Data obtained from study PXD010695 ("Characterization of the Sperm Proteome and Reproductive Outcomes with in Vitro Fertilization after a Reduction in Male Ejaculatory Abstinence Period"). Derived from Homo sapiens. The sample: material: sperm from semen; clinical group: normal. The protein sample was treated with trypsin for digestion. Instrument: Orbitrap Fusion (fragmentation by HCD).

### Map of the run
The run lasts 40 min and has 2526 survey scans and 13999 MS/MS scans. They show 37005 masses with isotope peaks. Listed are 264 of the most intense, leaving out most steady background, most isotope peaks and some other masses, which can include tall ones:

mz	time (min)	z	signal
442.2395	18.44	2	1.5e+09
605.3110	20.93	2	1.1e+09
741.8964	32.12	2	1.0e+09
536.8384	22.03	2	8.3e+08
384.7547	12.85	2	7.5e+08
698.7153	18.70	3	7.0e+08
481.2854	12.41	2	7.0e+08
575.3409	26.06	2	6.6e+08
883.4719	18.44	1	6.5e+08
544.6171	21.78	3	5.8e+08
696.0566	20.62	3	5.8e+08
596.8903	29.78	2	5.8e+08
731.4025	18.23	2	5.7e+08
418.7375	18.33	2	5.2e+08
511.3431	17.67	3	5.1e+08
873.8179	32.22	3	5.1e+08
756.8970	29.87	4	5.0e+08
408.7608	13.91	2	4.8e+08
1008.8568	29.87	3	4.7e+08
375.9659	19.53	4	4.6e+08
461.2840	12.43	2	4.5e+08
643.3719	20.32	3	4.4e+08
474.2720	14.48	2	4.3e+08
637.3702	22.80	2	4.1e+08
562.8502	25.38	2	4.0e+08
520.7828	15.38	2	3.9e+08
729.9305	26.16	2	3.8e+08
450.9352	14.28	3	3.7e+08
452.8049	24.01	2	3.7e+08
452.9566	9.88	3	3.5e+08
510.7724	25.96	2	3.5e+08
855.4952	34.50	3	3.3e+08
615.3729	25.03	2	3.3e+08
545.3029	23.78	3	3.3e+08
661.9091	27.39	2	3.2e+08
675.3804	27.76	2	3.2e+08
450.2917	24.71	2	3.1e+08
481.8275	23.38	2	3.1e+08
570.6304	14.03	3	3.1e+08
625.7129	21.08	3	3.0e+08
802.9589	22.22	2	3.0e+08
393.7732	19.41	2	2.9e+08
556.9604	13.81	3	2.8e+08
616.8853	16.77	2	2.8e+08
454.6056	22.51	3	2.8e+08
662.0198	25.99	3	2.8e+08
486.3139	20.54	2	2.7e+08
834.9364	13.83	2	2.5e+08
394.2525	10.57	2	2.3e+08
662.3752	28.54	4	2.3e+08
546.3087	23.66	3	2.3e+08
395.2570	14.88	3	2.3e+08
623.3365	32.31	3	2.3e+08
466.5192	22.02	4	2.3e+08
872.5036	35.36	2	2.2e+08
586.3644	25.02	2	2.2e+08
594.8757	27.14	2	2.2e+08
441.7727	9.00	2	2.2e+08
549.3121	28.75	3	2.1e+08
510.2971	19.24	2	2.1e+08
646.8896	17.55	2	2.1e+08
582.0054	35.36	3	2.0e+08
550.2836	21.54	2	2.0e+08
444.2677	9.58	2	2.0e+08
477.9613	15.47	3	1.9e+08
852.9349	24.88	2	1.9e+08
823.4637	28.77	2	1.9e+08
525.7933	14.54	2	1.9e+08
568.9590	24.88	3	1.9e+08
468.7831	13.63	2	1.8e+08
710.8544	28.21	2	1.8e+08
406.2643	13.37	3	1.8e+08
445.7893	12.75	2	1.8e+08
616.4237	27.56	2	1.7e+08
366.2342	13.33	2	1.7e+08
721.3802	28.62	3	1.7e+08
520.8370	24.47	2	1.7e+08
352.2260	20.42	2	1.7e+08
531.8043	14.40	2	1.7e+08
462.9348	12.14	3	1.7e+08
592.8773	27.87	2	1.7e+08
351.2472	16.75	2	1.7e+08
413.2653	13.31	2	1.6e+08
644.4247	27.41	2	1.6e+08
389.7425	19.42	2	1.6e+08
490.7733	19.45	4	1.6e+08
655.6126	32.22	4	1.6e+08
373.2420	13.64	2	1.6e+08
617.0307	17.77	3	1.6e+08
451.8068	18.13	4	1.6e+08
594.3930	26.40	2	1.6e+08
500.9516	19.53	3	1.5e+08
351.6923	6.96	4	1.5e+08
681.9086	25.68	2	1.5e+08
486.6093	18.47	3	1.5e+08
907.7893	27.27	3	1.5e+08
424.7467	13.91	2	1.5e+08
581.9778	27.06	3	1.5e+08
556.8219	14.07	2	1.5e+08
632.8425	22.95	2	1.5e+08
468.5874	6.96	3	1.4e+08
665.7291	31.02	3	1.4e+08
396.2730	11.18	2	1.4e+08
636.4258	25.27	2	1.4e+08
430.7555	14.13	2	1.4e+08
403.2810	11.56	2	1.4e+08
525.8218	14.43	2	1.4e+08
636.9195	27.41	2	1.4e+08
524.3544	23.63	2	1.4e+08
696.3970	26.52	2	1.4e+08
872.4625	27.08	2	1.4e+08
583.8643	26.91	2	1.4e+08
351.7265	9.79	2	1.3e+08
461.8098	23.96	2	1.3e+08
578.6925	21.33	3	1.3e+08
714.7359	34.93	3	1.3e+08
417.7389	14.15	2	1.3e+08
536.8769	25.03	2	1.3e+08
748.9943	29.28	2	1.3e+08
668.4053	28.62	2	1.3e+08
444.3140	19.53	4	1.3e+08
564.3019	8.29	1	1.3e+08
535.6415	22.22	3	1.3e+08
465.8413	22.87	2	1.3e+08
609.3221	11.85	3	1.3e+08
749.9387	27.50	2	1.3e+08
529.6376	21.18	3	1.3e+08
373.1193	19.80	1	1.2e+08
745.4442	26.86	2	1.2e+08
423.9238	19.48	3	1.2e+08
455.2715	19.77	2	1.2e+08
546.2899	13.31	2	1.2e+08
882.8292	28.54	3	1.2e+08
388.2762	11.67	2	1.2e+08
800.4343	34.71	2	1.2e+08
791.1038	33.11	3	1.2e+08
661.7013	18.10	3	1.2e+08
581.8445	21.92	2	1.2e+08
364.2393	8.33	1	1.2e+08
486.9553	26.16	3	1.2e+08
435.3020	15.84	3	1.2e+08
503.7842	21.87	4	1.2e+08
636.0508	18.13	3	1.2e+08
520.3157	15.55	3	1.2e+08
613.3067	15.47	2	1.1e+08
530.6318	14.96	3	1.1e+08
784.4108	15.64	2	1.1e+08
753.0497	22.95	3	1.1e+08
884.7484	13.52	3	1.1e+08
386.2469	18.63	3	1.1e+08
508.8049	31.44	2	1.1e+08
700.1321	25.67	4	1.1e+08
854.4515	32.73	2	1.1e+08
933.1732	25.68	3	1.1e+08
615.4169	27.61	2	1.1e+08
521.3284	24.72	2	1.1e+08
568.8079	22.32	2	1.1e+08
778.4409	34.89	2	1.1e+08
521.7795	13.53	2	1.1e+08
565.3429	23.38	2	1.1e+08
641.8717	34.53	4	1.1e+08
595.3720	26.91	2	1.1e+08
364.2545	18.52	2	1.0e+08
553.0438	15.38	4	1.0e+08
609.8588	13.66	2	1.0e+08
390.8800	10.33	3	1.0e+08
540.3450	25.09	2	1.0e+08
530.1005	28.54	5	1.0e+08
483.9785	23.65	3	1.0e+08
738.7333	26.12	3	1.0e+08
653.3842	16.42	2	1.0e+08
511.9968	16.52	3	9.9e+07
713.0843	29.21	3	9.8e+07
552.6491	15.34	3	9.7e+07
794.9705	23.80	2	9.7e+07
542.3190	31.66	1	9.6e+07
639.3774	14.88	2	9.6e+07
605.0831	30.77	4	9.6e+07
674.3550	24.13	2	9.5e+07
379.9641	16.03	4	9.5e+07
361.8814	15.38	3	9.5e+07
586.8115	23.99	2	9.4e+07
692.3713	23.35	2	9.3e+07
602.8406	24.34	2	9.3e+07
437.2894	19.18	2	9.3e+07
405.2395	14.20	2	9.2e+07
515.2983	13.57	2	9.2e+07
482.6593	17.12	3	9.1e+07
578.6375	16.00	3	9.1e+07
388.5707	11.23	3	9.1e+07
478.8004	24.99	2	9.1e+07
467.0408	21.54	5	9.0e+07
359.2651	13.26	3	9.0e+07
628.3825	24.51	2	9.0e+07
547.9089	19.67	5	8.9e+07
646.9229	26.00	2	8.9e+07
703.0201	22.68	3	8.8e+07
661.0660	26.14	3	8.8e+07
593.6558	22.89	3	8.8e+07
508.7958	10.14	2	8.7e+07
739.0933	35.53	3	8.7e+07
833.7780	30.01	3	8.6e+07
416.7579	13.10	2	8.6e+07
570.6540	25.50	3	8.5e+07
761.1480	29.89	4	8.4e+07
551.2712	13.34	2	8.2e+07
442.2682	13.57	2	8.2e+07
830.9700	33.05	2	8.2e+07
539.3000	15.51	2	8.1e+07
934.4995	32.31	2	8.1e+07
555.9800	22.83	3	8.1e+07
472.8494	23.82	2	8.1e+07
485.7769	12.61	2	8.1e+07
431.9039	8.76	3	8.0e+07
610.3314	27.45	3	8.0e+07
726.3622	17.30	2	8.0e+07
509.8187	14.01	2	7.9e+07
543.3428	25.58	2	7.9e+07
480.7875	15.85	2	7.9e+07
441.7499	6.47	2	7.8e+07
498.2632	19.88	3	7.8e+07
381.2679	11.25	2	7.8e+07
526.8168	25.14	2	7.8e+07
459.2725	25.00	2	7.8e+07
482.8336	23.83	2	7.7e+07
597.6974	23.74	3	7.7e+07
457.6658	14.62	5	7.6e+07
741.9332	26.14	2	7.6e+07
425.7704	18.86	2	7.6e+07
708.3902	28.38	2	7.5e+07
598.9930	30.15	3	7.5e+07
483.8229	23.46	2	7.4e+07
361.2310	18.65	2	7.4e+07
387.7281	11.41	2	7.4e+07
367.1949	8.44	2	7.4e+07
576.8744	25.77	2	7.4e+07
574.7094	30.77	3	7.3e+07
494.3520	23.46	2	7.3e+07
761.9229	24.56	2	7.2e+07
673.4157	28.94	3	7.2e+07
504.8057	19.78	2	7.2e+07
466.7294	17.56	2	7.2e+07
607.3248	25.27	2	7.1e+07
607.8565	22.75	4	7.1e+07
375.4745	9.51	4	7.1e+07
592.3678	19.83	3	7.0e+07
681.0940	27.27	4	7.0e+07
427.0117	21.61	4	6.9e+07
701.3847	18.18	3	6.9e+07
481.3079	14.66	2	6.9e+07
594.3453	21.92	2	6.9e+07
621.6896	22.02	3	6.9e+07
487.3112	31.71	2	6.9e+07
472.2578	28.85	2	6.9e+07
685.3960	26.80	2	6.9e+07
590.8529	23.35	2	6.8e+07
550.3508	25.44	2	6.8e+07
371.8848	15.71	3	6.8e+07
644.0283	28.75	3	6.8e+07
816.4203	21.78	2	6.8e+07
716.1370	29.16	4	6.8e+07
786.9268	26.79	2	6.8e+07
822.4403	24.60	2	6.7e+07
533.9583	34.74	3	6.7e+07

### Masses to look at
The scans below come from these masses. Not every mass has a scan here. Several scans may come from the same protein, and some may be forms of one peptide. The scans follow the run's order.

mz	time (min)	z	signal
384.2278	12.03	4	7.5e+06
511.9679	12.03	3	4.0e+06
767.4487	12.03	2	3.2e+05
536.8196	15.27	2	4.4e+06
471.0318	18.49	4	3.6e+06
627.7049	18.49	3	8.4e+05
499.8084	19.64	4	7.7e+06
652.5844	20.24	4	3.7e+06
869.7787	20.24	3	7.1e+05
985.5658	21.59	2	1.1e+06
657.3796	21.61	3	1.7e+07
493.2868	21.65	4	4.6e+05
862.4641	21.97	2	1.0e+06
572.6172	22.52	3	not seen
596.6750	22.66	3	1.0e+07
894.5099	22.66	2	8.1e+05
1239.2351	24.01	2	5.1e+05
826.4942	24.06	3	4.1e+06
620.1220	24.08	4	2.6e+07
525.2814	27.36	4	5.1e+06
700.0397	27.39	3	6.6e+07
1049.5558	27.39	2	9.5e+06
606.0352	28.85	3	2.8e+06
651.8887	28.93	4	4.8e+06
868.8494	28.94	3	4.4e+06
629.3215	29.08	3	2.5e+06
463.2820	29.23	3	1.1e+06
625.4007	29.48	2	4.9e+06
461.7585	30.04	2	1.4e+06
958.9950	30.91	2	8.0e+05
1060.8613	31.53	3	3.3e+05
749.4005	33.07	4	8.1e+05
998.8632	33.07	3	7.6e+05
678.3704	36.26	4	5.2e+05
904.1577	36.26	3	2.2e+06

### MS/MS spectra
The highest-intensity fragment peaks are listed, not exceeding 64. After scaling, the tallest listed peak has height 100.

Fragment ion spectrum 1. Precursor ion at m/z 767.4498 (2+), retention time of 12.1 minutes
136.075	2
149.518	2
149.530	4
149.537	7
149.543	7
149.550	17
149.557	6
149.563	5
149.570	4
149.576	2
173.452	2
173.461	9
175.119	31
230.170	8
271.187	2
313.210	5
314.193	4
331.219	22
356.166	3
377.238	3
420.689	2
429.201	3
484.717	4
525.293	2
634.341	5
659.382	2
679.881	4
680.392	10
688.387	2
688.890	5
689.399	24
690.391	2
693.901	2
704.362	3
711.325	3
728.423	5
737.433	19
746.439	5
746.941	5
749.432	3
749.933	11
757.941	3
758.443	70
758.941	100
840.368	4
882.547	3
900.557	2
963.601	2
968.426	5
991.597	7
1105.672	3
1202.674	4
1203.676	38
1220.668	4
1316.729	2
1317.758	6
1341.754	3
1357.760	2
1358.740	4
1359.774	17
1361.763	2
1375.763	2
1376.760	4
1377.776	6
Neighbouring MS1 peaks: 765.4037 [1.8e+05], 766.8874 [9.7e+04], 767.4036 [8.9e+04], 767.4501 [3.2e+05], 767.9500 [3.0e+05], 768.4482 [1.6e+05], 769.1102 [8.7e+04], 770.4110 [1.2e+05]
Candidates:
#1 (tmt)-FQEK(tmt)PDRR, good
From: Secernin-1 (SCRN1, Q12765)
Fragment annotation:
* 175.12 = y1
* 230.17 = tag ion
* 313.21 = y2-H2O
* 314.19 = y2-NH3
* 331.22 = y2
* 377.24 = b1
* 525.29 = y4-H2O
* 634.34 = b3
* 680.39 = b7(2+)
* 758.44 = precursor-H2O(2+)
* 758.94 = precursor-NH3(2+)
* 882.55 = y5-H2O
* 900.56 = y5
* 963.60 = a4
* 991.60 = b4
* 1203.68 = b6
* 1359.77 = b7

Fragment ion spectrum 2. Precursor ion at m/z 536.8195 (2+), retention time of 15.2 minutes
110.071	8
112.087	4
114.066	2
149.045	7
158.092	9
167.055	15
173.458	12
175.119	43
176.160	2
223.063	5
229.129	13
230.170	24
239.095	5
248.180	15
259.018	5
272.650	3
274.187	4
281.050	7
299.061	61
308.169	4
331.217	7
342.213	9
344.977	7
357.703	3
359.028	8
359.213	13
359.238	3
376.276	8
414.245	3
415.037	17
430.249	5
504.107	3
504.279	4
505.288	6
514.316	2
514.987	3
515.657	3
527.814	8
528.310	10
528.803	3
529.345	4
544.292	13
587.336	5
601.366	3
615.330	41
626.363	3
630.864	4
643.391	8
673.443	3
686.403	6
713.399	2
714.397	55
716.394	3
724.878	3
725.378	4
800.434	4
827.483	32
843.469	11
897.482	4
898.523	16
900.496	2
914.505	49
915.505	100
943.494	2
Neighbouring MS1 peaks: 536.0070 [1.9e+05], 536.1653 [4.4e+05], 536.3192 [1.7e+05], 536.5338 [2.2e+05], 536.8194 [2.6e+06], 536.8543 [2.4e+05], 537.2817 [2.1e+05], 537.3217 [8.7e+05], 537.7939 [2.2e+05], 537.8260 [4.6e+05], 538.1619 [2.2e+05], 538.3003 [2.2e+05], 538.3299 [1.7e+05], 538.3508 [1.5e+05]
Candidates:
#1 (tmt)-EANAVLAR, firm
From: RalBP1-associated Eps domain-containing protein 2 (REPS2, Q8NFH8)
Fragment annotation:
* 112.09 = R-NH3 immonium
* 158.09 = y1-NH3
* 175.12 = y1
* 229.13 = y2-NH3
* 230.17 = tag ion
* 331.22 = a1
* 342.21 = y3-NH3
* 359.21 = b1
* 359.24 = y3
* 430.25 = b2
* 527.81 = precursor-H2O(2+)
* 528.31 = precursor-NH3(2+)
* 529.35 = y5
* 544.29 = b3
* 587.34 = a4
* 615.33 = b4
* 626.36 = y6-NH3
* 643.39 = y6
* 686.40 = a5
* 714.40 = b5
* 827.48 = b6
* 898.52 = b7

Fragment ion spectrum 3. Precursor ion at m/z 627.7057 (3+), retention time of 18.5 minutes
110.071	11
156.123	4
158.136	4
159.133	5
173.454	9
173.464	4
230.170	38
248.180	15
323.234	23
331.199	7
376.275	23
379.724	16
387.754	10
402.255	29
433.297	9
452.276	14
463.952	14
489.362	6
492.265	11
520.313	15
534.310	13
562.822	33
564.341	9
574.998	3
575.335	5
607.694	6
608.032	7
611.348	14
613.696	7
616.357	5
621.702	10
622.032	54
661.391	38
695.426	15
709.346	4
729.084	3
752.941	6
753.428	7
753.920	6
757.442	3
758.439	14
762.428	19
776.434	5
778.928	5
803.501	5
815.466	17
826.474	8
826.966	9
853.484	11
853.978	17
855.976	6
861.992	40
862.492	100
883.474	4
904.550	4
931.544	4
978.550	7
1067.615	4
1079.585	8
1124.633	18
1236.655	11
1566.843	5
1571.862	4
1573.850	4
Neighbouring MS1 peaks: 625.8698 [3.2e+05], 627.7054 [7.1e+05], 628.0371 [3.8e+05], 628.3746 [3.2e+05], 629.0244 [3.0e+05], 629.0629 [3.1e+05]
Candidates:
#1 (tmt)-FDK(tmt)EEEIRK(tmt), firm
From: Stalled ribosome sensor GCN1 (GCN1, Q92616)
Fragment annotation:
* 230.17 = tag ion
* 323.23 = y3(2+)
* 376.28 = y1
* 387.75 = y4(2+)
* 452.28 = y5(2+)
* 463.95 = y7(3+)
* 492.27 = b2
* 621.70 = precursor-H2O(3+)
* 622.03 = precursor-NH3(3+)
* 695.43 = y7(2+)
* 752.94 = y8(2+)
* 753.43 = b8(2+)
* 1236.66 = b6

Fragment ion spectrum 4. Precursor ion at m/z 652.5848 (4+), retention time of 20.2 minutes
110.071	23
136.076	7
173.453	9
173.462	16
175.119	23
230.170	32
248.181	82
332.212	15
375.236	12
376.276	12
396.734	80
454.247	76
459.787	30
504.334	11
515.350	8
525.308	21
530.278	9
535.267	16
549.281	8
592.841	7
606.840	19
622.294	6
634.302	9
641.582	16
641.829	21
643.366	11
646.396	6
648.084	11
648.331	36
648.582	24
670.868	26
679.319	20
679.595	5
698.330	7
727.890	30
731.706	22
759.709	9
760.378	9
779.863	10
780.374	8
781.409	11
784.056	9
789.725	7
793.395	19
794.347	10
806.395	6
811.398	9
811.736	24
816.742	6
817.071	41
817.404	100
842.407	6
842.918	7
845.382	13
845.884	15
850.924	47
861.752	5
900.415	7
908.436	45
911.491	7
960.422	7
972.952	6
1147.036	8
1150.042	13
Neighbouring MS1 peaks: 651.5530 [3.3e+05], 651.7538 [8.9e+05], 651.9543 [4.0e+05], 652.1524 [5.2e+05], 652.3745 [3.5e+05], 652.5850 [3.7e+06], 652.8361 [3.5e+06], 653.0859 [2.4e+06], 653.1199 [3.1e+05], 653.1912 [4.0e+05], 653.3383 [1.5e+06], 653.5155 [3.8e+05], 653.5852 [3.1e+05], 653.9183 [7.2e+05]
Candidates:
#1 (tmt)-TK(tmt)TEMYQNMDDEMK(tmt)R, firm
From: Uncharacterized protein C6orf163 (C6orf163, Q5TEZ5)
Fragment annotation:
* 136.08 = Y immonium
* 175.12 = y1
* 230.17 = tag ion
* 332.21 = y3(2+)
* 396.73 = y4(2+)
* 454.25 = y5(2+)
* 459.79 = b4(2+)
* 515.35 = y2-NH3
* 525.31 = b5(2+)
* 606.84 = b6(2+)
* 634.30 = y8(2+)
* 646.40 = y3-NH3
* 648.08 = precursor-H2O(4+)
* 648.33 = precursor-NH3(4+)
* 648.58 = precursor-NH3(4+)+i
* 670.87 = b7(2+)
* 698.33 = y9(2+)
* 727.89 = b8(2+)
* 759.71 = y14(3+)
* 779.86 = y10(2+)
* 811.74 = b14(3+)
* 842.41 = b10-NH3(2+)
* 845.38 = y11(2+)
* 845.88 = y11(2+)+i
* 850.92 = b10(2+)
* 908.44 = b11(2+)
* 960.42 = y13(2+)
* 972.95 = b12(2+)

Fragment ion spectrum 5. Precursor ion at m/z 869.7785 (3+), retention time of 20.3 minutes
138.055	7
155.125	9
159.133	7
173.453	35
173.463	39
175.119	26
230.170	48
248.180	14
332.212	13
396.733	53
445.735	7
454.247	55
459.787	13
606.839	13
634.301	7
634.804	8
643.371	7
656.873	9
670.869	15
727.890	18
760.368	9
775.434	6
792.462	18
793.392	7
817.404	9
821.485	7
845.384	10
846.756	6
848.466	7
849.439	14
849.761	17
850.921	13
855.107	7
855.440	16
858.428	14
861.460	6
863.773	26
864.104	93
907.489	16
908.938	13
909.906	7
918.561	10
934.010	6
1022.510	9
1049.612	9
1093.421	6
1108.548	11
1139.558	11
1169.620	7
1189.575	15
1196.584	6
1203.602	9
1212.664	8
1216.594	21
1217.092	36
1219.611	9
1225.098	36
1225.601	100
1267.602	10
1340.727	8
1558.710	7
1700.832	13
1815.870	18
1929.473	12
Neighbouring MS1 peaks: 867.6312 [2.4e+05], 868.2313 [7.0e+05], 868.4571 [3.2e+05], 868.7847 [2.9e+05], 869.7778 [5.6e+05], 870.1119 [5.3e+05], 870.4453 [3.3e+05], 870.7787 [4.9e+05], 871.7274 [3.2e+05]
Same neutral mass as scan 4, at another charge and at about the same time. Recurring here: scan 4's b8(2+), b10(2+), y1, y3(2+), y4(2+), y5(2+), y8(2+) and y11(2+).
Candidates:
#1 (tmt)-TK(tmt)TEMYQNMDDEMK(tmt)R, firm
From: Uncharacterized protein C6orf163 (C6orf163, Q5TEZ5)
Fragment annotation:
* 175.12 = y1
* 230.17 = tag ion
* 332.21 = y3(2+)
* 396.73 = y4(2+)
* 445.74 = y5-NH3(2+)
* 454.25 = y5(2+)
* 459.79 = b4(2+)
* 606.84 = b6(2+)
* 634.30 = y8(2+)
* 634.80 = y8(2+)+i
* 670.87 = b7(2+)
* 727.89 = b8(2+)
* 775.43 = y4-NH3
* 792.46 = y4
* 845.38 = y11(2+)
* 850.92 = b10(2+)
* 863.77 = precursor-H2O(3+)
* 864.10 = precursor-NH3(3+)
* 907.49 = y5
* 909.91 = y12(2+)
* 918.56 = b4
* 1022.51 = y6
* 1049.61 = b5
* 1212.66 = b6
* 1217.09 = b14(2+)
* 1267.60 = y8
* 1340.73 = b7
* 1558.71 = y10
* 1700.83 = b10
* 1815.87 = b11

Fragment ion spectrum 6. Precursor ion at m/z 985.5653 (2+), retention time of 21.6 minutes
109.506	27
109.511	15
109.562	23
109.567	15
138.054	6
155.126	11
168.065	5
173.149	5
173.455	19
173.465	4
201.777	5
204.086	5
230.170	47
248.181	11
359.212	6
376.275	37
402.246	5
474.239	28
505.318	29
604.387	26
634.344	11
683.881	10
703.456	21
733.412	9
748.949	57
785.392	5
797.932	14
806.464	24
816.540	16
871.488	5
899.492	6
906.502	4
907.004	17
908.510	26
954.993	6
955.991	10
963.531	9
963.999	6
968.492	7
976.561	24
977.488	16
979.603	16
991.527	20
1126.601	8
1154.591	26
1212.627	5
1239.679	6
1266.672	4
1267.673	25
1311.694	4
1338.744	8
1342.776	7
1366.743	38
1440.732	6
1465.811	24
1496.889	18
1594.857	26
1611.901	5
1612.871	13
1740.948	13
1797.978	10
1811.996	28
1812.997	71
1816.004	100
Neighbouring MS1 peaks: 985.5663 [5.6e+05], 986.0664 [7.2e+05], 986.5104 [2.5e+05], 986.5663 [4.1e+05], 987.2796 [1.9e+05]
Candidates:
#1 (tmt)-EDC(cam)K(tmt)YIVVEK(tmt), firm
From: Beta-microseminoprotein (MSMB, P08118)
Fragment annotation:
* 230.17 = tag ion
* 359.21 = b1
* 376.28 = y1
* 474.24 = b2
* 505.32 = y2
* 604.39 = y3
* 634.34 = b6(2+)
* 683.88 = b7(2+)
* 703.46 = y4
* 733.41 = b8(2+)
* 748.95 = y8(2+)
* 797.93 = b9(2+)
* 806.46 = y9(2+)
* 816.54 = y5
* 963.53 = a4
* 976.56 = precursor-H2O(2+)
* 979.60 = y6
* 991.53 = b4
* 1126.60 = a5
* 1154.59 = b5
* 1239.68 = a6
* 1267.67 = b6
* 1338.74 = a7
* 1366.74 = b7
* 1465.81 = b8
* 1496.89 = y8
* 1594.86 = b9

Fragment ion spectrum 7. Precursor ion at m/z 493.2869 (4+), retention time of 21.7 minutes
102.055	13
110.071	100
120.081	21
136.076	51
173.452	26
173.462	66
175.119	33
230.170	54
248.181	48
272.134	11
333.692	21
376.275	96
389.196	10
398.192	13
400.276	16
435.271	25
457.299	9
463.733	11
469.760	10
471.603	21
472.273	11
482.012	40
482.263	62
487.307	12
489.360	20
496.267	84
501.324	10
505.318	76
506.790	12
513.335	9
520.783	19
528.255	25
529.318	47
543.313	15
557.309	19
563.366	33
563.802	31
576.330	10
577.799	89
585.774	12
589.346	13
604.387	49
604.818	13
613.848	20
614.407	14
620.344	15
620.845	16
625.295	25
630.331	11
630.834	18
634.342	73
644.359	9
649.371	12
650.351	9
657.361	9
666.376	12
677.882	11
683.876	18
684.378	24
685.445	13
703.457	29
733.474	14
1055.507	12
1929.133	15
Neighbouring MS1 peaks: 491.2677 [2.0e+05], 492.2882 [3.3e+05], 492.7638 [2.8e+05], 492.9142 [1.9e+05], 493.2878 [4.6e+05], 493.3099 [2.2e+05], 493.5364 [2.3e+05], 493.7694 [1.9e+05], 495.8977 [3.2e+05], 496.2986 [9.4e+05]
The same neutral mass as scan 6, in a different charge state and at about the same time. The peaks in common include that scan's b6(2+), b7(2+), y1, y2, y3 and y4.
Candidates:
#1 (tmt)-EDC(cam)K(tmt)YIVVEK(tmt), firm
From: Beta-microseminoprotein (MSMB, P08118)
Fragment annotation:
* 102.06 = E immonium
* 136.08 = Y immonium
* 230.17 = tag ion
* 376.28 = y1
* 487.31 = y2-H2O
* 496.27 = b4(2+)
* 505.32 = y2
* 577.80 = b5(2+)
* 604.39 = y3
* 634.34 = b6(2+)
* 683.88 = b7(2+)
* 684.38 = b7(2+)+i
* 685.45 = y4-H2O
* 703.46 = y4

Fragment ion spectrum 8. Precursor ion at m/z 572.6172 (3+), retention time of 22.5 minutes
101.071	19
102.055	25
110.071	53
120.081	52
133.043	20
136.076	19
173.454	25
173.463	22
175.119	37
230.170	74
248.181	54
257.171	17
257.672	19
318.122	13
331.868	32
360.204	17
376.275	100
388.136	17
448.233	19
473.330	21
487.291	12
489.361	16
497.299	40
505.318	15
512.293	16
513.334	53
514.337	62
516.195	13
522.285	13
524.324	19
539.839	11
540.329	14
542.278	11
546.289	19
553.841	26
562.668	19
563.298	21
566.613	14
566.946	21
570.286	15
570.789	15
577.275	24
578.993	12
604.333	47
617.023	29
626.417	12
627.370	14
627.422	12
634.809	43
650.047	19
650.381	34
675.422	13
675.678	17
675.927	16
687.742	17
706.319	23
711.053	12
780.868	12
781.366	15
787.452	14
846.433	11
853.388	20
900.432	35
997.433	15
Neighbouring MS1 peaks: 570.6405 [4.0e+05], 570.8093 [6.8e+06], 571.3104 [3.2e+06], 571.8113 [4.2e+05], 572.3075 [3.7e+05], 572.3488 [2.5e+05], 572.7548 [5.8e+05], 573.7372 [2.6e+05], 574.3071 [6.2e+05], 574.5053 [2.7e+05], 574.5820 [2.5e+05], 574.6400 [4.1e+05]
Candidates:
#1 (tmt)-RGFEGSFEELC(cam)R, firm
From: Long-chain-fatty-acid--CoA ligase 1 (ACSL1, P33121)
Fragment annotation:
* 102.06 = E immonium
* 120.08 = F immonium
* 133.04 = C(cam) immonium
* 175.12 = y1
* 230.17 = tag ion
* 318.12 = y2-NH3
* 360.20 = b4(2+)
* 448.23 = y3
* 566.61 = precursor-H2O(3+)
* 566.95 = precursor-NH3(3+)
* 570.29 = b8(2+)
* 570.79 = b8(2+)+i
* 577.28 = y4
* 634.81 = b9(2+)
* 706.32 = y5
* 846.43 = b6-NH3
* 853.39 = y6
* 997.43 = y8

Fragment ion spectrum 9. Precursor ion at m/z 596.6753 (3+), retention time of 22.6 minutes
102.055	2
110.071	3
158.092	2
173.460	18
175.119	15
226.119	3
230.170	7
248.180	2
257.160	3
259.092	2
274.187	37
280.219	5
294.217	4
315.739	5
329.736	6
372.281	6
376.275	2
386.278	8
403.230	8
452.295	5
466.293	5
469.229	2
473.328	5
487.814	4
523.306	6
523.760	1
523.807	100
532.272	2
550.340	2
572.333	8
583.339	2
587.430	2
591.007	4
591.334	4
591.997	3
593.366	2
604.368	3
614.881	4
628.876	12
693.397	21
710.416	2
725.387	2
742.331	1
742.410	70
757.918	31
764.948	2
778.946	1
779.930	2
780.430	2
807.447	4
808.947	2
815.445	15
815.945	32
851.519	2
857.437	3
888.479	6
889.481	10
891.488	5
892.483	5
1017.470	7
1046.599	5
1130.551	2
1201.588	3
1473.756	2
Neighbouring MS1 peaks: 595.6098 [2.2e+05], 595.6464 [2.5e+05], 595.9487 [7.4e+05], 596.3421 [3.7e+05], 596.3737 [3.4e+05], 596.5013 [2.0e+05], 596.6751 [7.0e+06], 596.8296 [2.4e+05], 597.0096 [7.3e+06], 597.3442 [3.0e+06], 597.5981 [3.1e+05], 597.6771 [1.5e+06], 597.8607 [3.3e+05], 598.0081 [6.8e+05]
Candidates:
#1 (tmt)-K(tmt)ALC(cam)DPLEEVR, firm
From: Stalled ribosome sensor GCN1 (GCN1, Q92616)
Fragment annotation:
* 102.06 = E immonium
* 158.09 = y1-NH3
* 175.12 = y1
* 230.17 = tag ion
* 257.16 = y2-NH3
* 259.09 = internal EE
* 274.19 = y2
* 294.22 = b1(2+)
* 329.74 = b2(2+)
* 386.28 = b3(2+)
* 403.23 = y3
* 466.29 = b4(2+)
* 469.23 = internal PLEE
* 523.81 = b5(2+)
* 532.27 = y4
* 572.33 = b6(2+)
* 587.43 = b1
* 628.88 = b7(2+)
* 693.40 = b8(2+)
* 725.39 = y6-NH3
* 742.41 = y6
* 757.92 = b9(2+)
* 807.45 = b10(2+)
* 857.44 = y7
* 1017.47 = y8
* 1046.60 = b5
* 1130.55 = y9
* 1201.59 = y10

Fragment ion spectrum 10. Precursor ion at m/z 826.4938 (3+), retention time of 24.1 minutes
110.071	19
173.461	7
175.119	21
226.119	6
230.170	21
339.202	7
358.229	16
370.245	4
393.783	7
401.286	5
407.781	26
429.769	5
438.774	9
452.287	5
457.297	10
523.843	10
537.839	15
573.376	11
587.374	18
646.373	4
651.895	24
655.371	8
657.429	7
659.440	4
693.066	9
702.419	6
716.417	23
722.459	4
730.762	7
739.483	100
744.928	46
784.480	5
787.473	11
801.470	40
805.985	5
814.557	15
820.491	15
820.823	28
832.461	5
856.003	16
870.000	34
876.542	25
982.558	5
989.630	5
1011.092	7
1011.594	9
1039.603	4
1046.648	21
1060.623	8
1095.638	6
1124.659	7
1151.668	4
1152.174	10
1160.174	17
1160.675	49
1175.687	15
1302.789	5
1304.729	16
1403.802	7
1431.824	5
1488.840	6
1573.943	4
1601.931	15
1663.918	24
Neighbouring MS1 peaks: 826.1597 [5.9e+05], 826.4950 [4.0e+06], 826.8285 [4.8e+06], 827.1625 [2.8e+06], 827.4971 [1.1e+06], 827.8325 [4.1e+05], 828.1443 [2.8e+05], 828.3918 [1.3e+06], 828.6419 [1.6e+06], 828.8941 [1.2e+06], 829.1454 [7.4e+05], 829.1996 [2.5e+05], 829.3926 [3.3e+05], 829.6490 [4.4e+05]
Candidates:
#1 (tmt)-QVK(tmt)PYVEEGLHPQIIIR, firm
From: T-complex protein 1 subunit eta (CCT7, Q99832)
Fragment annotation:
* 110.07 = H immonium
* 175.12 = y1
* 226.12 = internal PQ
* 230.17 = tag ion
* 339.20 = internal PQI
* 358.23 = b1
* 370.25 = y6(2+)
* 401.29 = y3
* 407.78 = b3(2+)
* 438.77 = y7(2+)
* 452.29 = internal PQII
* 457.30 = b2
* 537.84 = b5(2+)
* 587.37 = b6(2+)
* 651.90 = b7(2+)
* 716.42 = b8(2+)
* 722.46 = y6-NH3
* 739.48 = y6
* 744.93 = b9(2+)
* 801.47 = b10(2+)
* 814.56 = b3
* 820.49 = precursor-H2O(3+)
* 820.82 = precursor-NH3(3+)
* 832.46 = y14(2+)
* 870.00 = b11(2+)
* 876.54 = y7
* 982.56 = b13(2+)
* 989.63 = y8
* 1011.09 = y15(2+)
* 1011.59 = y15(2+)+i
* 1046.65 = y9
* 1060.62 = y16(2+)
* 1095.64 = b15(2+)
* 1152.17 = b16(2+)
* 1175.69 = y10
* 1302.79 = b7
* 1304.73 = y11
* 1403.80 = y12
* 1431.82 = b8
* 1488.84 = b9
* 1573.94 = a10
* 1601.93 = b10
* 1663.92 = y14

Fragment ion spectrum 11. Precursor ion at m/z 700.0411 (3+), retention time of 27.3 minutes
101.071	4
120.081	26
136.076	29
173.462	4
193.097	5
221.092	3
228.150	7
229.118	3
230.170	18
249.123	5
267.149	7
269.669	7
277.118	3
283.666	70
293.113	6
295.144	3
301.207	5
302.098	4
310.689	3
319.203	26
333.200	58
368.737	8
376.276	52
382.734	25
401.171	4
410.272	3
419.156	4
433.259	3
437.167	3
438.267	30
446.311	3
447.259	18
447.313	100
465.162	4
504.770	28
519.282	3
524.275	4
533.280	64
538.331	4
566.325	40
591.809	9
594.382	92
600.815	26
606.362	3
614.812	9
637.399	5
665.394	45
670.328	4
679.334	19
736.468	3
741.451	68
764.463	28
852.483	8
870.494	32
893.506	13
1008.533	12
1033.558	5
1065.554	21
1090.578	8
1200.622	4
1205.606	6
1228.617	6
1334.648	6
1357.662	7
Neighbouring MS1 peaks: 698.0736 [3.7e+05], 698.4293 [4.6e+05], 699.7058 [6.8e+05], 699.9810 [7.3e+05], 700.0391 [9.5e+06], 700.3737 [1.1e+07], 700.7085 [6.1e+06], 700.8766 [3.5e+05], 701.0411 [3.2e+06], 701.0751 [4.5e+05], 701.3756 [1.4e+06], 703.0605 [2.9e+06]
Candidates:
#1 (tmt)-AHQVVEDGYEFFAK(tmt), firm
From: Serine/threonine-protein phosphatase PP1-alpha catalytic subunit (PPP1CA, P62136) (or a close relative)
Fragment annotation:
* 101.07 = Q immonium
* 120.08 = F immonium
* 136.08 = Y immonium
* 193.10 = internal GY-CO
* 221.09 = internal GY
* 229.12 = internal VE
* 230.17 = tag ion
* 249.12 = internal EF-CO
* 267.15 = internal FF-CO
* 277.12 = internal EF
* 283.67 = b3(2+)
* 293.11 = internal YE
* 295.14 = internal FF
* 301.21 = b1
* 302.10 = internal EDG
* 333.20 = b4(2+)
* 376.28 = y1
* 382.73 = b5(2+)
* 410.27 = a2
* 438.27 = b2
* 447.26 = b6(2+)
* 447.31 = y2
* 465.16 = internal EDGY
* 504.77 = b7(2+)
* 524.28 = b8-H2O(2+)
* 533.28 = b8(2+)
* 538.33 = a3
* 566.33 = b3
* 594.38 = y3
* 614.81 = b9(2+)
* 637.40 = a4
* 665.39 = b4
* 670.33 = b10-H2O(2+)
* 679.33 = b10(2+)
* 736.47 = a5
* 741.45 = y4
* 764.46 = b5
* 852.48 = y5-H2O
* 870.49 = y5
* 893.51 = b6
* 1008.53 = b7
* 1033.56 = y6
* 1065.55 = b8
* 1090.58 = y7
* 1200.62 = a9
* 1205.61 = y8
* 1228.62 = b9
* 1334.65 = y9
* 1357.66 = b10

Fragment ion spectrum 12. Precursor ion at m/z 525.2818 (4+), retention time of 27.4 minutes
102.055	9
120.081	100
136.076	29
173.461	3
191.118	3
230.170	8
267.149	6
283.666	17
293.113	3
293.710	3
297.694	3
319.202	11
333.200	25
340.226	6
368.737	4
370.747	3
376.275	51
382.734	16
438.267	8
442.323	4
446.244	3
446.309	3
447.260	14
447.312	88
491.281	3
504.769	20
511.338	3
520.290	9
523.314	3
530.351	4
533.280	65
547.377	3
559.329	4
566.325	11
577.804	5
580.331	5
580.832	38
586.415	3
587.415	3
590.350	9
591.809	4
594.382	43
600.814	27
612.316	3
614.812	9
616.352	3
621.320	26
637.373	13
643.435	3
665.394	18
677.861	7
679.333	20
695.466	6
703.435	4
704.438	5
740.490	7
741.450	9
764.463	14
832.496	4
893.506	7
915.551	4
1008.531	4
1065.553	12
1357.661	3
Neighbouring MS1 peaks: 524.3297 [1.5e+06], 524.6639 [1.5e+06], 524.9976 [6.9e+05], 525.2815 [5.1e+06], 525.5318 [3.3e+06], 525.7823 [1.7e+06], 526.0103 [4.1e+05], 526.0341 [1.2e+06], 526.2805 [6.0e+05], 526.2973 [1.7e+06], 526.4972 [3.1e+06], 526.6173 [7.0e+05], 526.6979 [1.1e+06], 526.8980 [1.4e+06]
Same neutral mass as scan 11, at another charge and at about the same time. The peaks in common include that scan's b8(2+), b9(2+), b10, b10(2+), y1, y2, y3 and y4.
Candidates:
#1 (tmt)-AHQVVEDGYEFFAK(tmt), firm
From: Serine/threonine-protein phosphatase PP1-alpha catalytic subunit (PPP1CA, P62136) (or a close relative)
Fragment annotation:
* 102.06 = E immonium
* 120.08 = F immonium
* 136.08 = Y immonium
* 230.17 = tag ion
* 283.67 = b3(2+)
* 293.11 = internal YE
* 297.69 = y3(2+)
* 333.20 = b4(2+)
* 376.28 = y1
* 382.73 = b5(2+)
* 438.27 = b2
* 447.26 = b6(2+)
* 447.31 = y2
* 504.77 = b7(2+)
* 533.28 = b8(2+)
* 566.33 = b3
* 594.38 = y3
* 614.81 = b9(2+)
* 665.39 = b4
* 679.33 = b10(2+)
* 741.45 = y4
* 764.46 = b5
* 893.51 = b6
* 1008.53 = b7
* 1065.55 = b8
* 1357.66 = b10

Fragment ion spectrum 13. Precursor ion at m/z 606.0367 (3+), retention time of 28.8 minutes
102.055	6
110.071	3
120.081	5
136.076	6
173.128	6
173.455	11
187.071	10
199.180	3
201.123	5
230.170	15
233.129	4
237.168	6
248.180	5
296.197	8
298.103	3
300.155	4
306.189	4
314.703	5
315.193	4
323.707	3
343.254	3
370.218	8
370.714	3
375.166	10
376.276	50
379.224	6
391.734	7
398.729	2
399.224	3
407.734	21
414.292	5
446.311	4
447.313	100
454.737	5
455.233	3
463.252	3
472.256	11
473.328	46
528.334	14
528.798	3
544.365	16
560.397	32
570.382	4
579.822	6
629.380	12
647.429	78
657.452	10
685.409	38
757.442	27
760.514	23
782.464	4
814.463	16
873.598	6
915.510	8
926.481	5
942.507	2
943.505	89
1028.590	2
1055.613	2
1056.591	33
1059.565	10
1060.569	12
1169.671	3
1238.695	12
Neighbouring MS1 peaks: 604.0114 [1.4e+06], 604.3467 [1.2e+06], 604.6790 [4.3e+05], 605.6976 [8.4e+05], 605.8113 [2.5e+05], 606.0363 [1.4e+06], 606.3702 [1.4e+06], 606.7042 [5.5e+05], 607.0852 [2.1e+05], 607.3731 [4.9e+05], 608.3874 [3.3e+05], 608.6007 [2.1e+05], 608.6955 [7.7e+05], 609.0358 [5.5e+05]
Candidates:
#1 (tmt)-LANTQGELLSIAK(tmt), firm
From: Uncharacterized protein C6orf163 (C6orf163, Q5TEZ5)
Fragment annotation:
* 102.06 = E immonium
* 173.13 = internal LS-CO
* 187.07 = internal GE
* 201.12 = internal LS
* 230.17 = tag ion
* 300.16 = internal GEL
* 343.25 = b1
* 376.28 = y1
* 414.29 = b2
* 447.31 = y2
* 528.33 = b3
* 560.40 = y3
* 629.38 = b4
* 647.43 = y4
* 757.44 = b5
* 760.51 = y5
* 814.46 = b6
* 873.60 = y6
* 915.51 = a7
* 926.48 = b7-NH3
* 943.51 = b7
* 1028.59 = a8
* 1056.59 = b8
* 1169.67 = b9
* 1238.70 = b10-H2O

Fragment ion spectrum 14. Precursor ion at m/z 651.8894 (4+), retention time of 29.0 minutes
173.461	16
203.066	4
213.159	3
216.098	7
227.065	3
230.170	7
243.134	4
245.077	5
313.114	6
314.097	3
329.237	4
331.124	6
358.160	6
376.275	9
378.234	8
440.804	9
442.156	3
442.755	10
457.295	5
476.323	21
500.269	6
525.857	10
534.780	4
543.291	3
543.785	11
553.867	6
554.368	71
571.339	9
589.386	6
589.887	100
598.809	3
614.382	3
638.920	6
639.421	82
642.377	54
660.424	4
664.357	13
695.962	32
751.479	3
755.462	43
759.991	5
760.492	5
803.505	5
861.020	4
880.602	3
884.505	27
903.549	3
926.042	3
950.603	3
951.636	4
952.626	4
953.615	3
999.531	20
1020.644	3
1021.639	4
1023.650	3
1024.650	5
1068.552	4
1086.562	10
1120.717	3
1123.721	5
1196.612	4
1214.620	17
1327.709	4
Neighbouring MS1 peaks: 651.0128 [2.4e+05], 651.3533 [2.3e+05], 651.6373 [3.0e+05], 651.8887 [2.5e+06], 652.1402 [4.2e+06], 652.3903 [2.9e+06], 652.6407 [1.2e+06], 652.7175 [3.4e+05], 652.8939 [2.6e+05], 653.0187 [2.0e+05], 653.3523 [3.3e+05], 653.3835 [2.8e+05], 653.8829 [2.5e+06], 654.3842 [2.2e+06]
Candidates:
#1 (tmt)-VQGGALEDSQLVAGVAFK(tmt)K(tmt), firm
From: T-complex protein 1 subunit eta (CCT7, Q99832)
Fragment annotation:
* 203.07 = internal DS
* 213.16 = internal LV
* 216.10 = internal SQ
* 227.07 = internal ED-H2O
* 230.17 = tag ion
* 243.13 = internal LE
* 245.08 = internal ED
* 313.11 = internal DSQ-H2O
* 329.24 = b1
* 331.12 = internal DSQ
* 358.16 = internal LED
* 376.28 = y1
* 440.80 = y3(2+)
* 457.30 = b2
* 476.32 = y4(2+)
* 525.86 = y5(2+)
* 554.37 = y6(2+)
* 571.34 = b4
* 589.89 = y7(2+)
* 614.38 = a5
* 639.42 = y8(2+)
* 642.38 = b5
* 695.96 = y9(2+)
* 751.48 = y10-NH3(2+)
* 755.46 = b6
* 759.99 = y10(2+)
* 760.49 = y10(2+)+i
* 803.51 = y11(2+)
* 861.02 = y12(2+)
* 880.60 = y3
* 884.51 = b7
* 951.64 = y4
* 999.53 = b8
* 1068.55 = b9-H2O
* 1086.56 = b9
* 1196.61 = b10-H2O
* 1214.62 = b10
* 1327.71 = b11

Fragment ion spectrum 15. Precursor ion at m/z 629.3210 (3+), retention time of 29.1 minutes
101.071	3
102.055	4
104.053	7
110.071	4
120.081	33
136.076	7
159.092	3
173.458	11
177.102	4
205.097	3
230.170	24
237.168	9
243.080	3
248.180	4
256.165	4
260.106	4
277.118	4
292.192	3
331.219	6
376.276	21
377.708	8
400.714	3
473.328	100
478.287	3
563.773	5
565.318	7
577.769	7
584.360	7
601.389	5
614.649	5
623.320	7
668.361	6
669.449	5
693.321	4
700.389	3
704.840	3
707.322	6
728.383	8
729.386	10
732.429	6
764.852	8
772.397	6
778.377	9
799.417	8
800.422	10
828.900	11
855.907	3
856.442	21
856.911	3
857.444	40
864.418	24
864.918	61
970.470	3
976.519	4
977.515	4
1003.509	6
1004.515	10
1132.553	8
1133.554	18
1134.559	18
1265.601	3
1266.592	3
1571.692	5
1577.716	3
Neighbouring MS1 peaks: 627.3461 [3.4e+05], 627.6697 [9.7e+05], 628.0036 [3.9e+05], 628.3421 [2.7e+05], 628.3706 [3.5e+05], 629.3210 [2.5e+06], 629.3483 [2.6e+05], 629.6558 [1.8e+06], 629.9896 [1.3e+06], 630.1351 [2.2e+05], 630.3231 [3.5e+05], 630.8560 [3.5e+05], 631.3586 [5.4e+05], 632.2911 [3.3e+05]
Candidates:
#1 (tmt)-TFSYAGFEMQPK(tmt) with a sodium ion in place of a proton (+21.982 Da); the site is not settled, good
From: T-complex protein 1 subunit eta (CCT7, Q99832)
Fragment annotation:
* 101.07 = Q immonium
* 104.05 = M immonium
* 120.08 = F immonium
* 136.08 = Y immonium
* 177.10 = internal GF-CO
* 205.10 = internal GF
* 230.17 = tag ion
* 237.17 = y2(2+)
* 260.11 = internal MQ
* 331.22 = b1
* 376.28 = y1
* 473.33 = y2
* 478.29 = b2
* 565.32 = b3
* 584.36 = y3-NH3
* 601.39 = y3
* 623.32 = precursor-H2O(3+)
* 700.39 = a4
* 704.84 = y10(2+)
* 728.38 = b4
* 732.43 = y4
* 778.38 = y11(2+)
* 799.42 = b5
* 856.44 = b6
* 1003.51 = b7

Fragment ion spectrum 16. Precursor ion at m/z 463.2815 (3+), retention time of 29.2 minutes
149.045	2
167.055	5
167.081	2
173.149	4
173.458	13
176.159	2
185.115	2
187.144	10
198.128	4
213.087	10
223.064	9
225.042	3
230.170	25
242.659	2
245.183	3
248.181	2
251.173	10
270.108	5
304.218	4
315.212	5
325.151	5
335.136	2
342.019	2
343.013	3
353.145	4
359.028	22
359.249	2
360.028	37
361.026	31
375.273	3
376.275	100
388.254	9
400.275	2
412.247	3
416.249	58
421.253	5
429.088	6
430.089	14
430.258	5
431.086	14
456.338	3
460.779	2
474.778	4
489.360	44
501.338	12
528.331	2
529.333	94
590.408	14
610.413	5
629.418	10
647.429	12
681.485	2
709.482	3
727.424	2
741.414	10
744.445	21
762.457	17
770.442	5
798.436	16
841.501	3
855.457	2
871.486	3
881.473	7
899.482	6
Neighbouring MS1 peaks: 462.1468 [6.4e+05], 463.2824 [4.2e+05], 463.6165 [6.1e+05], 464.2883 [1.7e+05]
Candidates:
#1 (tmt)-WLPN(deam)GTLK(tmt), firm
From: Long-chain-fatty-acid--CoA ligase 1 (ACSL1, P33121) (or a close relative)
Fragment annotation:
* 213.09 = internal PN(deam)
* 230.17 = tag ion
* 245.18 = y2(2+)
* 270.11 = internal PN(deam)G
* 315.21 = y4-H2O(2+)
* 359.25 = y1-NH3
* 376.28 = y1
* 388.25 = a1
* 416.25 = b1
* 421.25 = y6-H2O(2+)
* 430.26 = y6(2+)
* 489.36 = y2
* 501.34 = a2
* 529.33 = b2
* 590.41 = y3
* 629.42 = y4-H2O
* 647.43 = y4
* 741.41 = b4
* 744.45 = y5-H2O
* 762.46 = y5
* 770.44 = a5
* 798.44 = b5
* 841.50 = y6-H2O
* 871.49 = a6
* 881.47 = b6-H2O
* 899.48 = b6

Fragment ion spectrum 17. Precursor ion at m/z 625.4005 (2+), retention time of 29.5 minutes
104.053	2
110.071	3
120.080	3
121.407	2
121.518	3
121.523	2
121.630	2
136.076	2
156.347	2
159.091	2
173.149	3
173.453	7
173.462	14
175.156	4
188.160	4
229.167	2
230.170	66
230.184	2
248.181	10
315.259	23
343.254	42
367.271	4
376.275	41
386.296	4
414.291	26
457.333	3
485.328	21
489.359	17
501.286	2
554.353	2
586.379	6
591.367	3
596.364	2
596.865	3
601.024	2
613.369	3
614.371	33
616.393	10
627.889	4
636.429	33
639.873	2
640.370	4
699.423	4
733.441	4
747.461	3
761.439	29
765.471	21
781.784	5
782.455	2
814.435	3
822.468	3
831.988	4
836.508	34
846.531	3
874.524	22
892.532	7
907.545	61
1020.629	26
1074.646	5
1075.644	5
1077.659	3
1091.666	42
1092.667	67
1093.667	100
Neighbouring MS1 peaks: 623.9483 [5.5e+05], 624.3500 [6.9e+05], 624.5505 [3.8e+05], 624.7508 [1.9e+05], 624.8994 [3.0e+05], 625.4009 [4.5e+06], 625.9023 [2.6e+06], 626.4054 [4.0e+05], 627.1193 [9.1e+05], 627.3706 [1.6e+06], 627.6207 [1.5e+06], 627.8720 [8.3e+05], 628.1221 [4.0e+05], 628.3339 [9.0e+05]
Candidates:
#1 (tmt)-LAAEFLK(tmt), firm
From: T-complex protein 1 subunit eta (CCT7, Q99832) (or a close relative)
Fragment annotation:
* 120.08 = F immonium
* 230.17 = tag ion
* 315.26 = a1
* 343.25 = b1
* 376.28 = y1
* 386.30 = a2
* 414.29 = b2
* 457.33 = a3
* 485.33 = b3
* 489.36 = y2
* 586.38 = a4
* 596.36 = b4-H2O
* 614.37 = b4
* 616.39 = precursor-H2O(2+)
* 636.43 = y3
* 733.44 = a5
* 747.46 = y4-H2O
* 761.44 = b5
* 765.47 = y4
* 836.51 = y5
* 846.53 = a6
* 874.52 = b6
* 907.55 = y6

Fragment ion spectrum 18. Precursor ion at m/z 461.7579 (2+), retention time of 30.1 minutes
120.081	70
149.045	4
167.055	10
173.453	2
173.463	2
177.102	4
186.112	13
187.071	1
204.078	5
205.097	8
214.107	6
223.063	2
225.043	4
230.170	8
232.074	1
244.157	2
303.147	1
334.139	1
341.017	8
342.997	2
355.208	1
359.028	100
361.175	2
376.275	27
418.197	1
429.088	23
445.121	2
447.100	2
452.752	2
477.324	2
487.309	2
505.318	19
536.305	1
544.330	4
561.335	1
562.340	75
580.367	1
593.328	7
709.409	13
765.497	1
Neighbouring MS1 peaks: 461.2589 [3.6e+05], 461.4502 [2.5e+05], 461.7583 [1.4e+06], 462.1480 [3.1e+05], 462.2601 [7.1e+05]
Candidates: unassigned

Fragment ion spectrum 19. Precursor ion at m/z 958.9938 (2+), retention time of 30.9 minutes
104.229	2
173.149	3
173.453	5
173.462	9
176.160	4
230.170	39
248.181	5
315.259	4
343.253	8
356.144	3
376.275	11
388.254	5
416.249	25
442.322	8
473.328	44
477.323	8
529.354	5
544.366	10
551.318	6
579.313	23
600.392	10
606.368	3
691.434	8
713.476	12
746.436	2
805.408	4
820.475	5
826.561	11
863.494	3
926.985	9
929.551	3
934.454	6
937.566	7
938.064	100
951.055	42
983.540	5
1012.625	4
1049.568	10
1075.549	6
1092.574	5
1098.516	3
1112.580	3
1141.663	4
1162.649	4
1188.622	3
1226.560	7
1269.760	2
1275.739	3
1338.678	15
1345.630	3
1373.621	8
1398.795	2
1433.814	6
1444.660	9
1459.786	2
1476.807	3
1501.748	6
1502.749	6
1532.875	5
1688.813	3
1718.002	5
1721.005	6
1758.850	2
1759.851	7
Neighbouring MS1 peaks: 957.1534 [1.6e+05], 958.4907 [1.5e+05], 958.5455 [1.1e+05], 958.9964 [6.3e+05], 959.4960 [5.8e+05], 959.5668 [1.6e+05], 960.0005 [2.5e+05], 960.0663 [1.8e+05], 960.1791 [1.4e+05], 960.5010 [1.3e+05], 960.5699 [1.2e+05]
Candidates:
#1 (tmt)-WYPEEYEFAPK(tmt), firm
From: Oligoribonuclease, mitochondrial (REXO2, Q9Y3B8)
Fragment annotation:
* 230.17 = tag ion
* 356.14 = internal PEE
* 376.28 = y1
* 388.25 = a1
* 416.25 = b1
* 473.33 = y2
* 544.37 = y3
* 551.32 = a2
* 579.31 = b2
* 691.43 = y4
* 805.41 = b4
* 820.48 = y5
* 934.45 = b5
* 983.54 = y6
* 1112.58 = y7
* 1226.56 = b7
* 1338.68 = y9
* 1345.63 = a8
* 1373.62 = b8
* 1444.66 = b9
* 1501.75 = y10
* 1502.75 = y10+i

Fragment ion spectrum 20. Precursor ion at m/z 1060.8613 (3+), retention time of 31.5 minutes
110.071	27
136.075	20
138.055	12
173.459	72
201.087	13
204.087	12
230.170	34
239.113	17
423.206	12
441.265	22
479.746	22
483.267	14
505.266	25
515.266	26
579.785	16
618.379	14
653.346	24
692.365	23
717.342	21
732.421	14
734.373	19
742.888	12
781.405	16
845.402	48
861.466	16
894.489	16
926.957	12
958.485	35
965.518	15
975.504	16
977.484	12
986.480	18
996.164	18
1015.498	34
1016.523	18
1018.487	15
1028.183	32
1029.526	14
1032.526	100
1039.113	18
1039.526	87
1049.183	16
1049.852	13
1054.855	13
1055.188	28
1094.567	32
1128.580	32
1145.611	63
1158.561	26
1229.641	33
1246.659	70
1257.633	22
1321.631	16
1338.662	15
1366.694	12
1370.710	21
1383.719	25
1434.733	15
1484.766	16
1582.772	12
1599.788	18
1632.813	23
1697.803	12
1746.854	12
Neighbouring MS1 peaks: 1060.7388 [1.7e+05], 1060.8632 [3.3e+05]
Candidates:
#1 (tmt)-M(ox)GAPDAGLAEYLFDTHTLGNENK(tmt)QN, firm
From: Ferritin, mitochondrial (FTMT, Q8N4E7)
Fragment annotation:
* 110.07 = H immonium
* 136.08 = Y immonium
* 201.09 = internal AE
* 230.17 = tag ion
* 239.11 = internal TH
* 441.27 = b3-CH4SO
* 479.75 = y6-NH3(2+)
* 505.27 = b3
* 618.38 = y3
* 653.35 = b5-CH4SO
* 692.37 = y10(2+)
* 717.34 = b5
* 732.42 = y4
* 734.37 = y11-NH3(2+)
* 742.89 = y11(2+)
* 781.41 = b7-CH4SO
* 845.40 = b7
* 861.47 = y5
* 894.49 = b8-CH4SO
* 958.49 = b8
* 975.50 = y6
* 1015.50 = y7-NH3
* 1018.49 = b17(2+)
* 1029.53 = b9
* 1032.53 = y7
* 1039.53 = precursor-CH4SO(3+)
* 1054.86 = precursor-H2O(3+)
* 1055.19 = precursor-NH3(3+)
* 1094.57 = b10-CH4SO
* 1128.58 = y8-NH3
* 1145.61 = y8
* 1158.56 = b10
* 1229.64 = y9-NH3
* 1246.66 = y9
* 1257.63 = b11-CH4SO
* 1321.63 = b11
* 1338.66 = y22(2+)
* 1366.69 = y10-NH3
* 1370.71 = b12-CH4SO
* 1383.72 = y10
* 1484.77 = y11
* 1582.77 = y12-NH3
* 1599.79 = y12
* 1632.81 = b14-CH4SO
* 1746.85 = y13

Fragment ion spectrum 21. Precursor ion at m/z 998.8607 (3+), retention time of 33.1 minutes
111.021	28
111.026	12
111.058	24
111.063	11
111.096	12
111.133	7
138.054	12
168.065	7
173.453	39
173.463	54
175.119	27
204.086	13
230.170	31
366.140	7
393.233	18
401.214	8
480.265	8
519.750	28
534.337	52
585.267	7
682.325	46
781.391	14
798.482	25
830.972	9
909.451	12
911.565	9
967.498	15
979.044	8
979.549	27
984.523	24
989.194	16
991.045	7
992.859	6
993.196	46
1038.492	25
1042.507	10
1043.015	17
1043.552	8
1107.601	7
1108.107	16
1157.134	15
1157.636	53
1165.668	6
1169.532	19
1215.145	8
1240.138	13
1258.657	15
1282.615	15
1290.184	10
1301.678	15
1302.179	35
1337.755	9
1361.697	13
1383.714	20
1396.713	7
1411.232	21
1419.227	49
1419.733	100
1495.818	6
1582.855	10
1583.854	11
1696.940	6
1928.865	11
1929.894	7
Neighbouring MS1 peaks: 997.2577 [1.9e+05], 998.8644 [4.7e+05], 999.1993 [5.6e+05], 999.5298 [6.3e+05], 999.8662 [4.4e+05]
Candidates:
#1 (tmt)-YSSDVQEMILSSATADRIPIAVSGVR, good
From: Stalled ribosome sensor GCN1 (GCN1, Q92616)
Fragment annotation:
* 175.12 = y1
* 230.17 = tag ion
* 393.23 = b1
* 401.21 = y4-NH3
* 480.27 = b2
* 534.34 = y10(2+)
* 682.33 = b4
* 781.39 = b5
* 798.48 = y8
* 909.45 = b6
* 911.57 = y9
* 979.04 = y19(2+)
* 992.86 = precursor-H2O(3+)
* 993.20 = precursor-NH3(3+)
* 1038.49 = b7
* 1042.51 = b17(2+)
* 1043.02 = b17(2+)+i
* 1107.60 = y21(2+)
* 1108.11 = y21(2+)+i
* 1157.13 = y22(2+)
* 1165.67 = y11-NH3
* 1169.53 = b8
* 1282.62 = b9
* 1301.68 = y25(2+)
* 1302.18 = y25(2+)+i
* 1337.76 = y13-NH3
* 1495.82 = y15-NH3
* 1582.86 = y16-NH3
* 1583.85 = y16-NH3+i

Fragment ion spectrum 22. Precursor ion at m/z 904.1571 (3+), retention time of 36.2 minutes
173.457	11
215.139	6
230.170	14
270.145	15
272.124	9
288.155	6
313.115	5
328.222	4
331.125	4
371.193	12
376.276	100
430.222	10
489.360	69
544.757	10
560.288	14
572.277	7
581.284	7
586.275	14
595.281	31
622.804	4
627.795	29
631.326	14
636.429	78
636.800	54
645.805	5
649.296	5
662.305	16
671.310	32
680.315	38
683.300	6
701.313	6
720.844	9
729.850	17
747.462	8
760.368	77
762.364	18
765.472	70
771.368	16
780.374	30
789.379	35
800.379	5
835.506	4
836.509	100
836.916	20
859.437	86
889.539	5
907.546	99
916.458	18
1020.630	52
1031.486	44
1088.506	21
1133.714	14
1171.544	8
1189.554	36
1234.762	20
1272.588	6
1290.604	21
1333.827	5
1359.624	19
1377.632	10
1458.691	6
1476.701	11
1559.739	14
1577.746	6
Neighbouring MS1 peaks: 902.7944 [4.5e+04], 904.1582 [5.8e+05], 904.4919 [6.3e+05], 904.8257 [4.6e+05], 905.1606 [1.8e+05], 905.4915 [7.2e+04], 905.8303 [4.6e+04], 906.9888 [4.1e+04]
Compared with scan 17, the neutral mass is about 1460.66 Da heavier. The peaks in common include scan 17's y1, y2, y3, y4, y5 and y6.
Candidates:
#1 (tmt)-SQDAEVGDGTTSVTLLAAEFLK(tmt), firm
From: T-complex protein 1 subunit eta (CCT7, Q99832)
Fragment annotation:
* 215.14 = internal TL
* 230.17 = tag ion
* 270.15 = internal TSV-H2O
* 272.12 = internal VGD
* 288.16 = internal TSV
* 328.22 = internal TLL
* 331.13 = internal GDGT
* 376.28 = y1
* 489.36 = y2
* 560.29 = b3
* 631.33 = b4
* 636.43 = y3
* 747.46 = y4-H2O
* 760.37 = b5
* 765.47 = y4
* 836.51 = y5
* 859.44 = b6
* 889.54 = y6-H2O
* 907.55 = y6
* 916.46 = b7
* 1020.63 = y7
* 1031.49 = b8
* 1088.51 = b9
* 1133.71 = y8
* 1171.54 = b10-H2O
* 1189.55 = b10
* 1234.76 = y9
* 1272.59 = b11-H2O
* 1290.60 = b11
* 1333.83 = y10
* 1359.62 = b12-H2O
* 1377.63 = b12
* 1458.69 = b13-H2O
* 1476.70 = b13
* 1559.74 = b14-H2O
* 1577.75 = b14

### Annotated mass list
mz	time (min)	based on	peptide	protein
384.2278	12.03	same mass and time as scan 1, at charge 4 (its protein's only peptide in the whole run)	(tmt)-FQEK(tmt)PDRR	SCRN1 (rests on one peptide)
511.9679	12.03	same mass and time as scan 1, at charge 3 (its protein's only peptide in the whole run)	(tmt)-FQEK(tmt)PDRR	SCRN1 (rests on one peptide)
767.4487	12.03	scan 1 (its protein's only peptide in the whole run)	(tmt)-FQEK(tmt)PDRR	SCRN1 (rests on one peptide)
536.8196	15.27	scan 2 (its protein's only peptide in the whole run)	(tmt)-EANAVLAR	REPS2 (rests on one peptide)
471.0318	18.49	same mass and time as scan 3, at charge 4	(tmt)-FDK(tmt)EEEIRK(tmt)	GCN1
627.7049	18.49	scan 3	(tmt)-FDK(tmt)EEEIRK(tmt)	GCN1
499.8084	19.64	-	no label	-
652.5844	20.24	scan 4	(tmt)-TK(tmt)TEMYQNMDDEMK(tmt)R	C6orf163
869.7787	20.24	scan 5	(tmt)-TK(tmt)TEMYQNMDDEMK(tmt)R	C6orf163
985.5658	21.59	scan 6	(tmt)-EDC(cam)K(tmt)YIVVEK(tmt)	MSMB
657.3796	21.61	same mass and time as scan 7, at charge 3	(tmt)-EDC(cam)K(tmt)YIVVEK(tmt)	MSMB
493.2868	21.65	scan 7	(tmt)-EDC(cam)K(tmt)YIVVEK(tmt)	MSMB
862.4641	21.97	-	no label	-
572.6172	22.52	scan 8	(tmt)-RGFEGSFEELC(cam)R	ACSL1
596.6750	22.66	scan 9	(tmt)-K(tmt)ALC(cam)DPLEEVR	GCN1
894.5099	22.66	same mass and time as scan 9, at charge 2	(tmt)-K(tmt)ALC(cam)DPLEEVR	GCN1
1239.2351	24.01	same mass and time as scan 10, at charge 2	(tmt)-QVK(tmt)PYVEEGLHPQIIIR	CCT7
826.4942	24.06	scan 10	(tmt)-QVK(tmt)PYVEEGLHPQIIIR	CCT7
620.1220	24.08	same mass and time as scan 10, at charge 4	(tmt)-QVK(tmt)PYVEEGLHPQIIIR	CCT7
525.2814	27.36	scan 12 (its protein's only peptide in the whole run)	(tmt)-AHQVVEDGYEFFAK(tmt)	PPP1CA (or a close relative) (rests on one peptide)
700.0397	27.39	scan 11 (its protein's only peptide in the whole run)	(tmt)-AHQVVEDGYEFFAK(tmt)	PPP1CA (or a close relative) (rests on one peptide)
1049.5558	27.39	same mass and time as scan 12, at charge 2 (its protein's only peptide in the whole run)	(tmt)-AHQVVEDGYEFFAK(tmt)	PPP1CA (or a close relative) (rests on one peptide)
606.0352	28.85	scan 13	(tmt)-LANTQGELLSIAK(tmt)	C6orf163
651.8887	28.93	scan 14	(tmt)-VQGGALEDSQLVAGVAFK(tmt)K(tmt)	CCT7
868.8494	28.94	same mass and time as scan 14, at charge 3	(tmt)-VQGGALEDSQLVAGVAFK(tmt)K(tmt)	CCT7
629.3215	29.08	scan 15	(tmt)-TFSYAGFEMQPK(tmt) with a sodium ion in place of a proton (+21.982 Da) (unlocalised)	CCT7
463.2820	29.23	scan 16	(tmt)-WLPN(deam)GTLK(tmt)	ACSL1 (or a close relative)
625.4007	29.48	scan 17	(tmt)-LAAEFLK(tmt)	CCT7 (or a close relative)
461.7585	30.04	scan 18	no label	-
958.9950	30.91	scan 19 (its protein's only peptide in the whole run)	(tmt)-WYPEEYEFAPK(tmt)	REXO2 (rests on one peptide)
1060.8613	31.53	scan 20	(tmt)-M(ox)GAPDAGLAEYLFDTHTLGNENK(tmt)QN	FTMT
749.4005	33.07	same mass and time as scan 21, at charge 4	(tmt)-YSSDVQEMILSSATADRIPIAVSGVR	GCN1
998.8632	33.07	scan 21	(tmt)-YSSDVQEMILSSATADRIPIAVSGVR	GCN1
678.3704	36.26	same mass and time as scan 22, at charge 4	(tmt)-SQDAEVGDGTTSVTLLAAEFLK(tmt)	CCT7
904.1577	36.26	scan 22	(tmt)-SQDAEVGDGTTSVTLLAAEFLK(tmt)	CCT7

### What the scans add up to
- Scans 3, 9 and 21: 3 peptides of Stalled ribosome sensor GCN1 (GCN1, Q92616). These scans cover residues 1135-1143, 2012-2022 and 2505-2530 of its 2671 residues.
- Scans 4, 5 and 13: 2 peptides of Uncharacterized protein C6orf163 (C6orf163, Q5TEZ5). These scans cover residues 123-137 and 254-266 of its 329 residues.
- Scans 8 and 16: 2 peptides of Long-chain-fatty-acid--CoA ligase 1 (ACSL1, P33121). These scans cover residues 544-551 and 615-626 of its 698 residues. 1 of the peptides could also come from a close relative.
- Scans 10, 14, 15, 17 and 22: 5 peptides of T-complex protein 1 subunit eta (CCT7, Q99832). These scans cover residues 85-123 and 200-230 of its 543 residues. 1 of the peptides could also come from a close relative.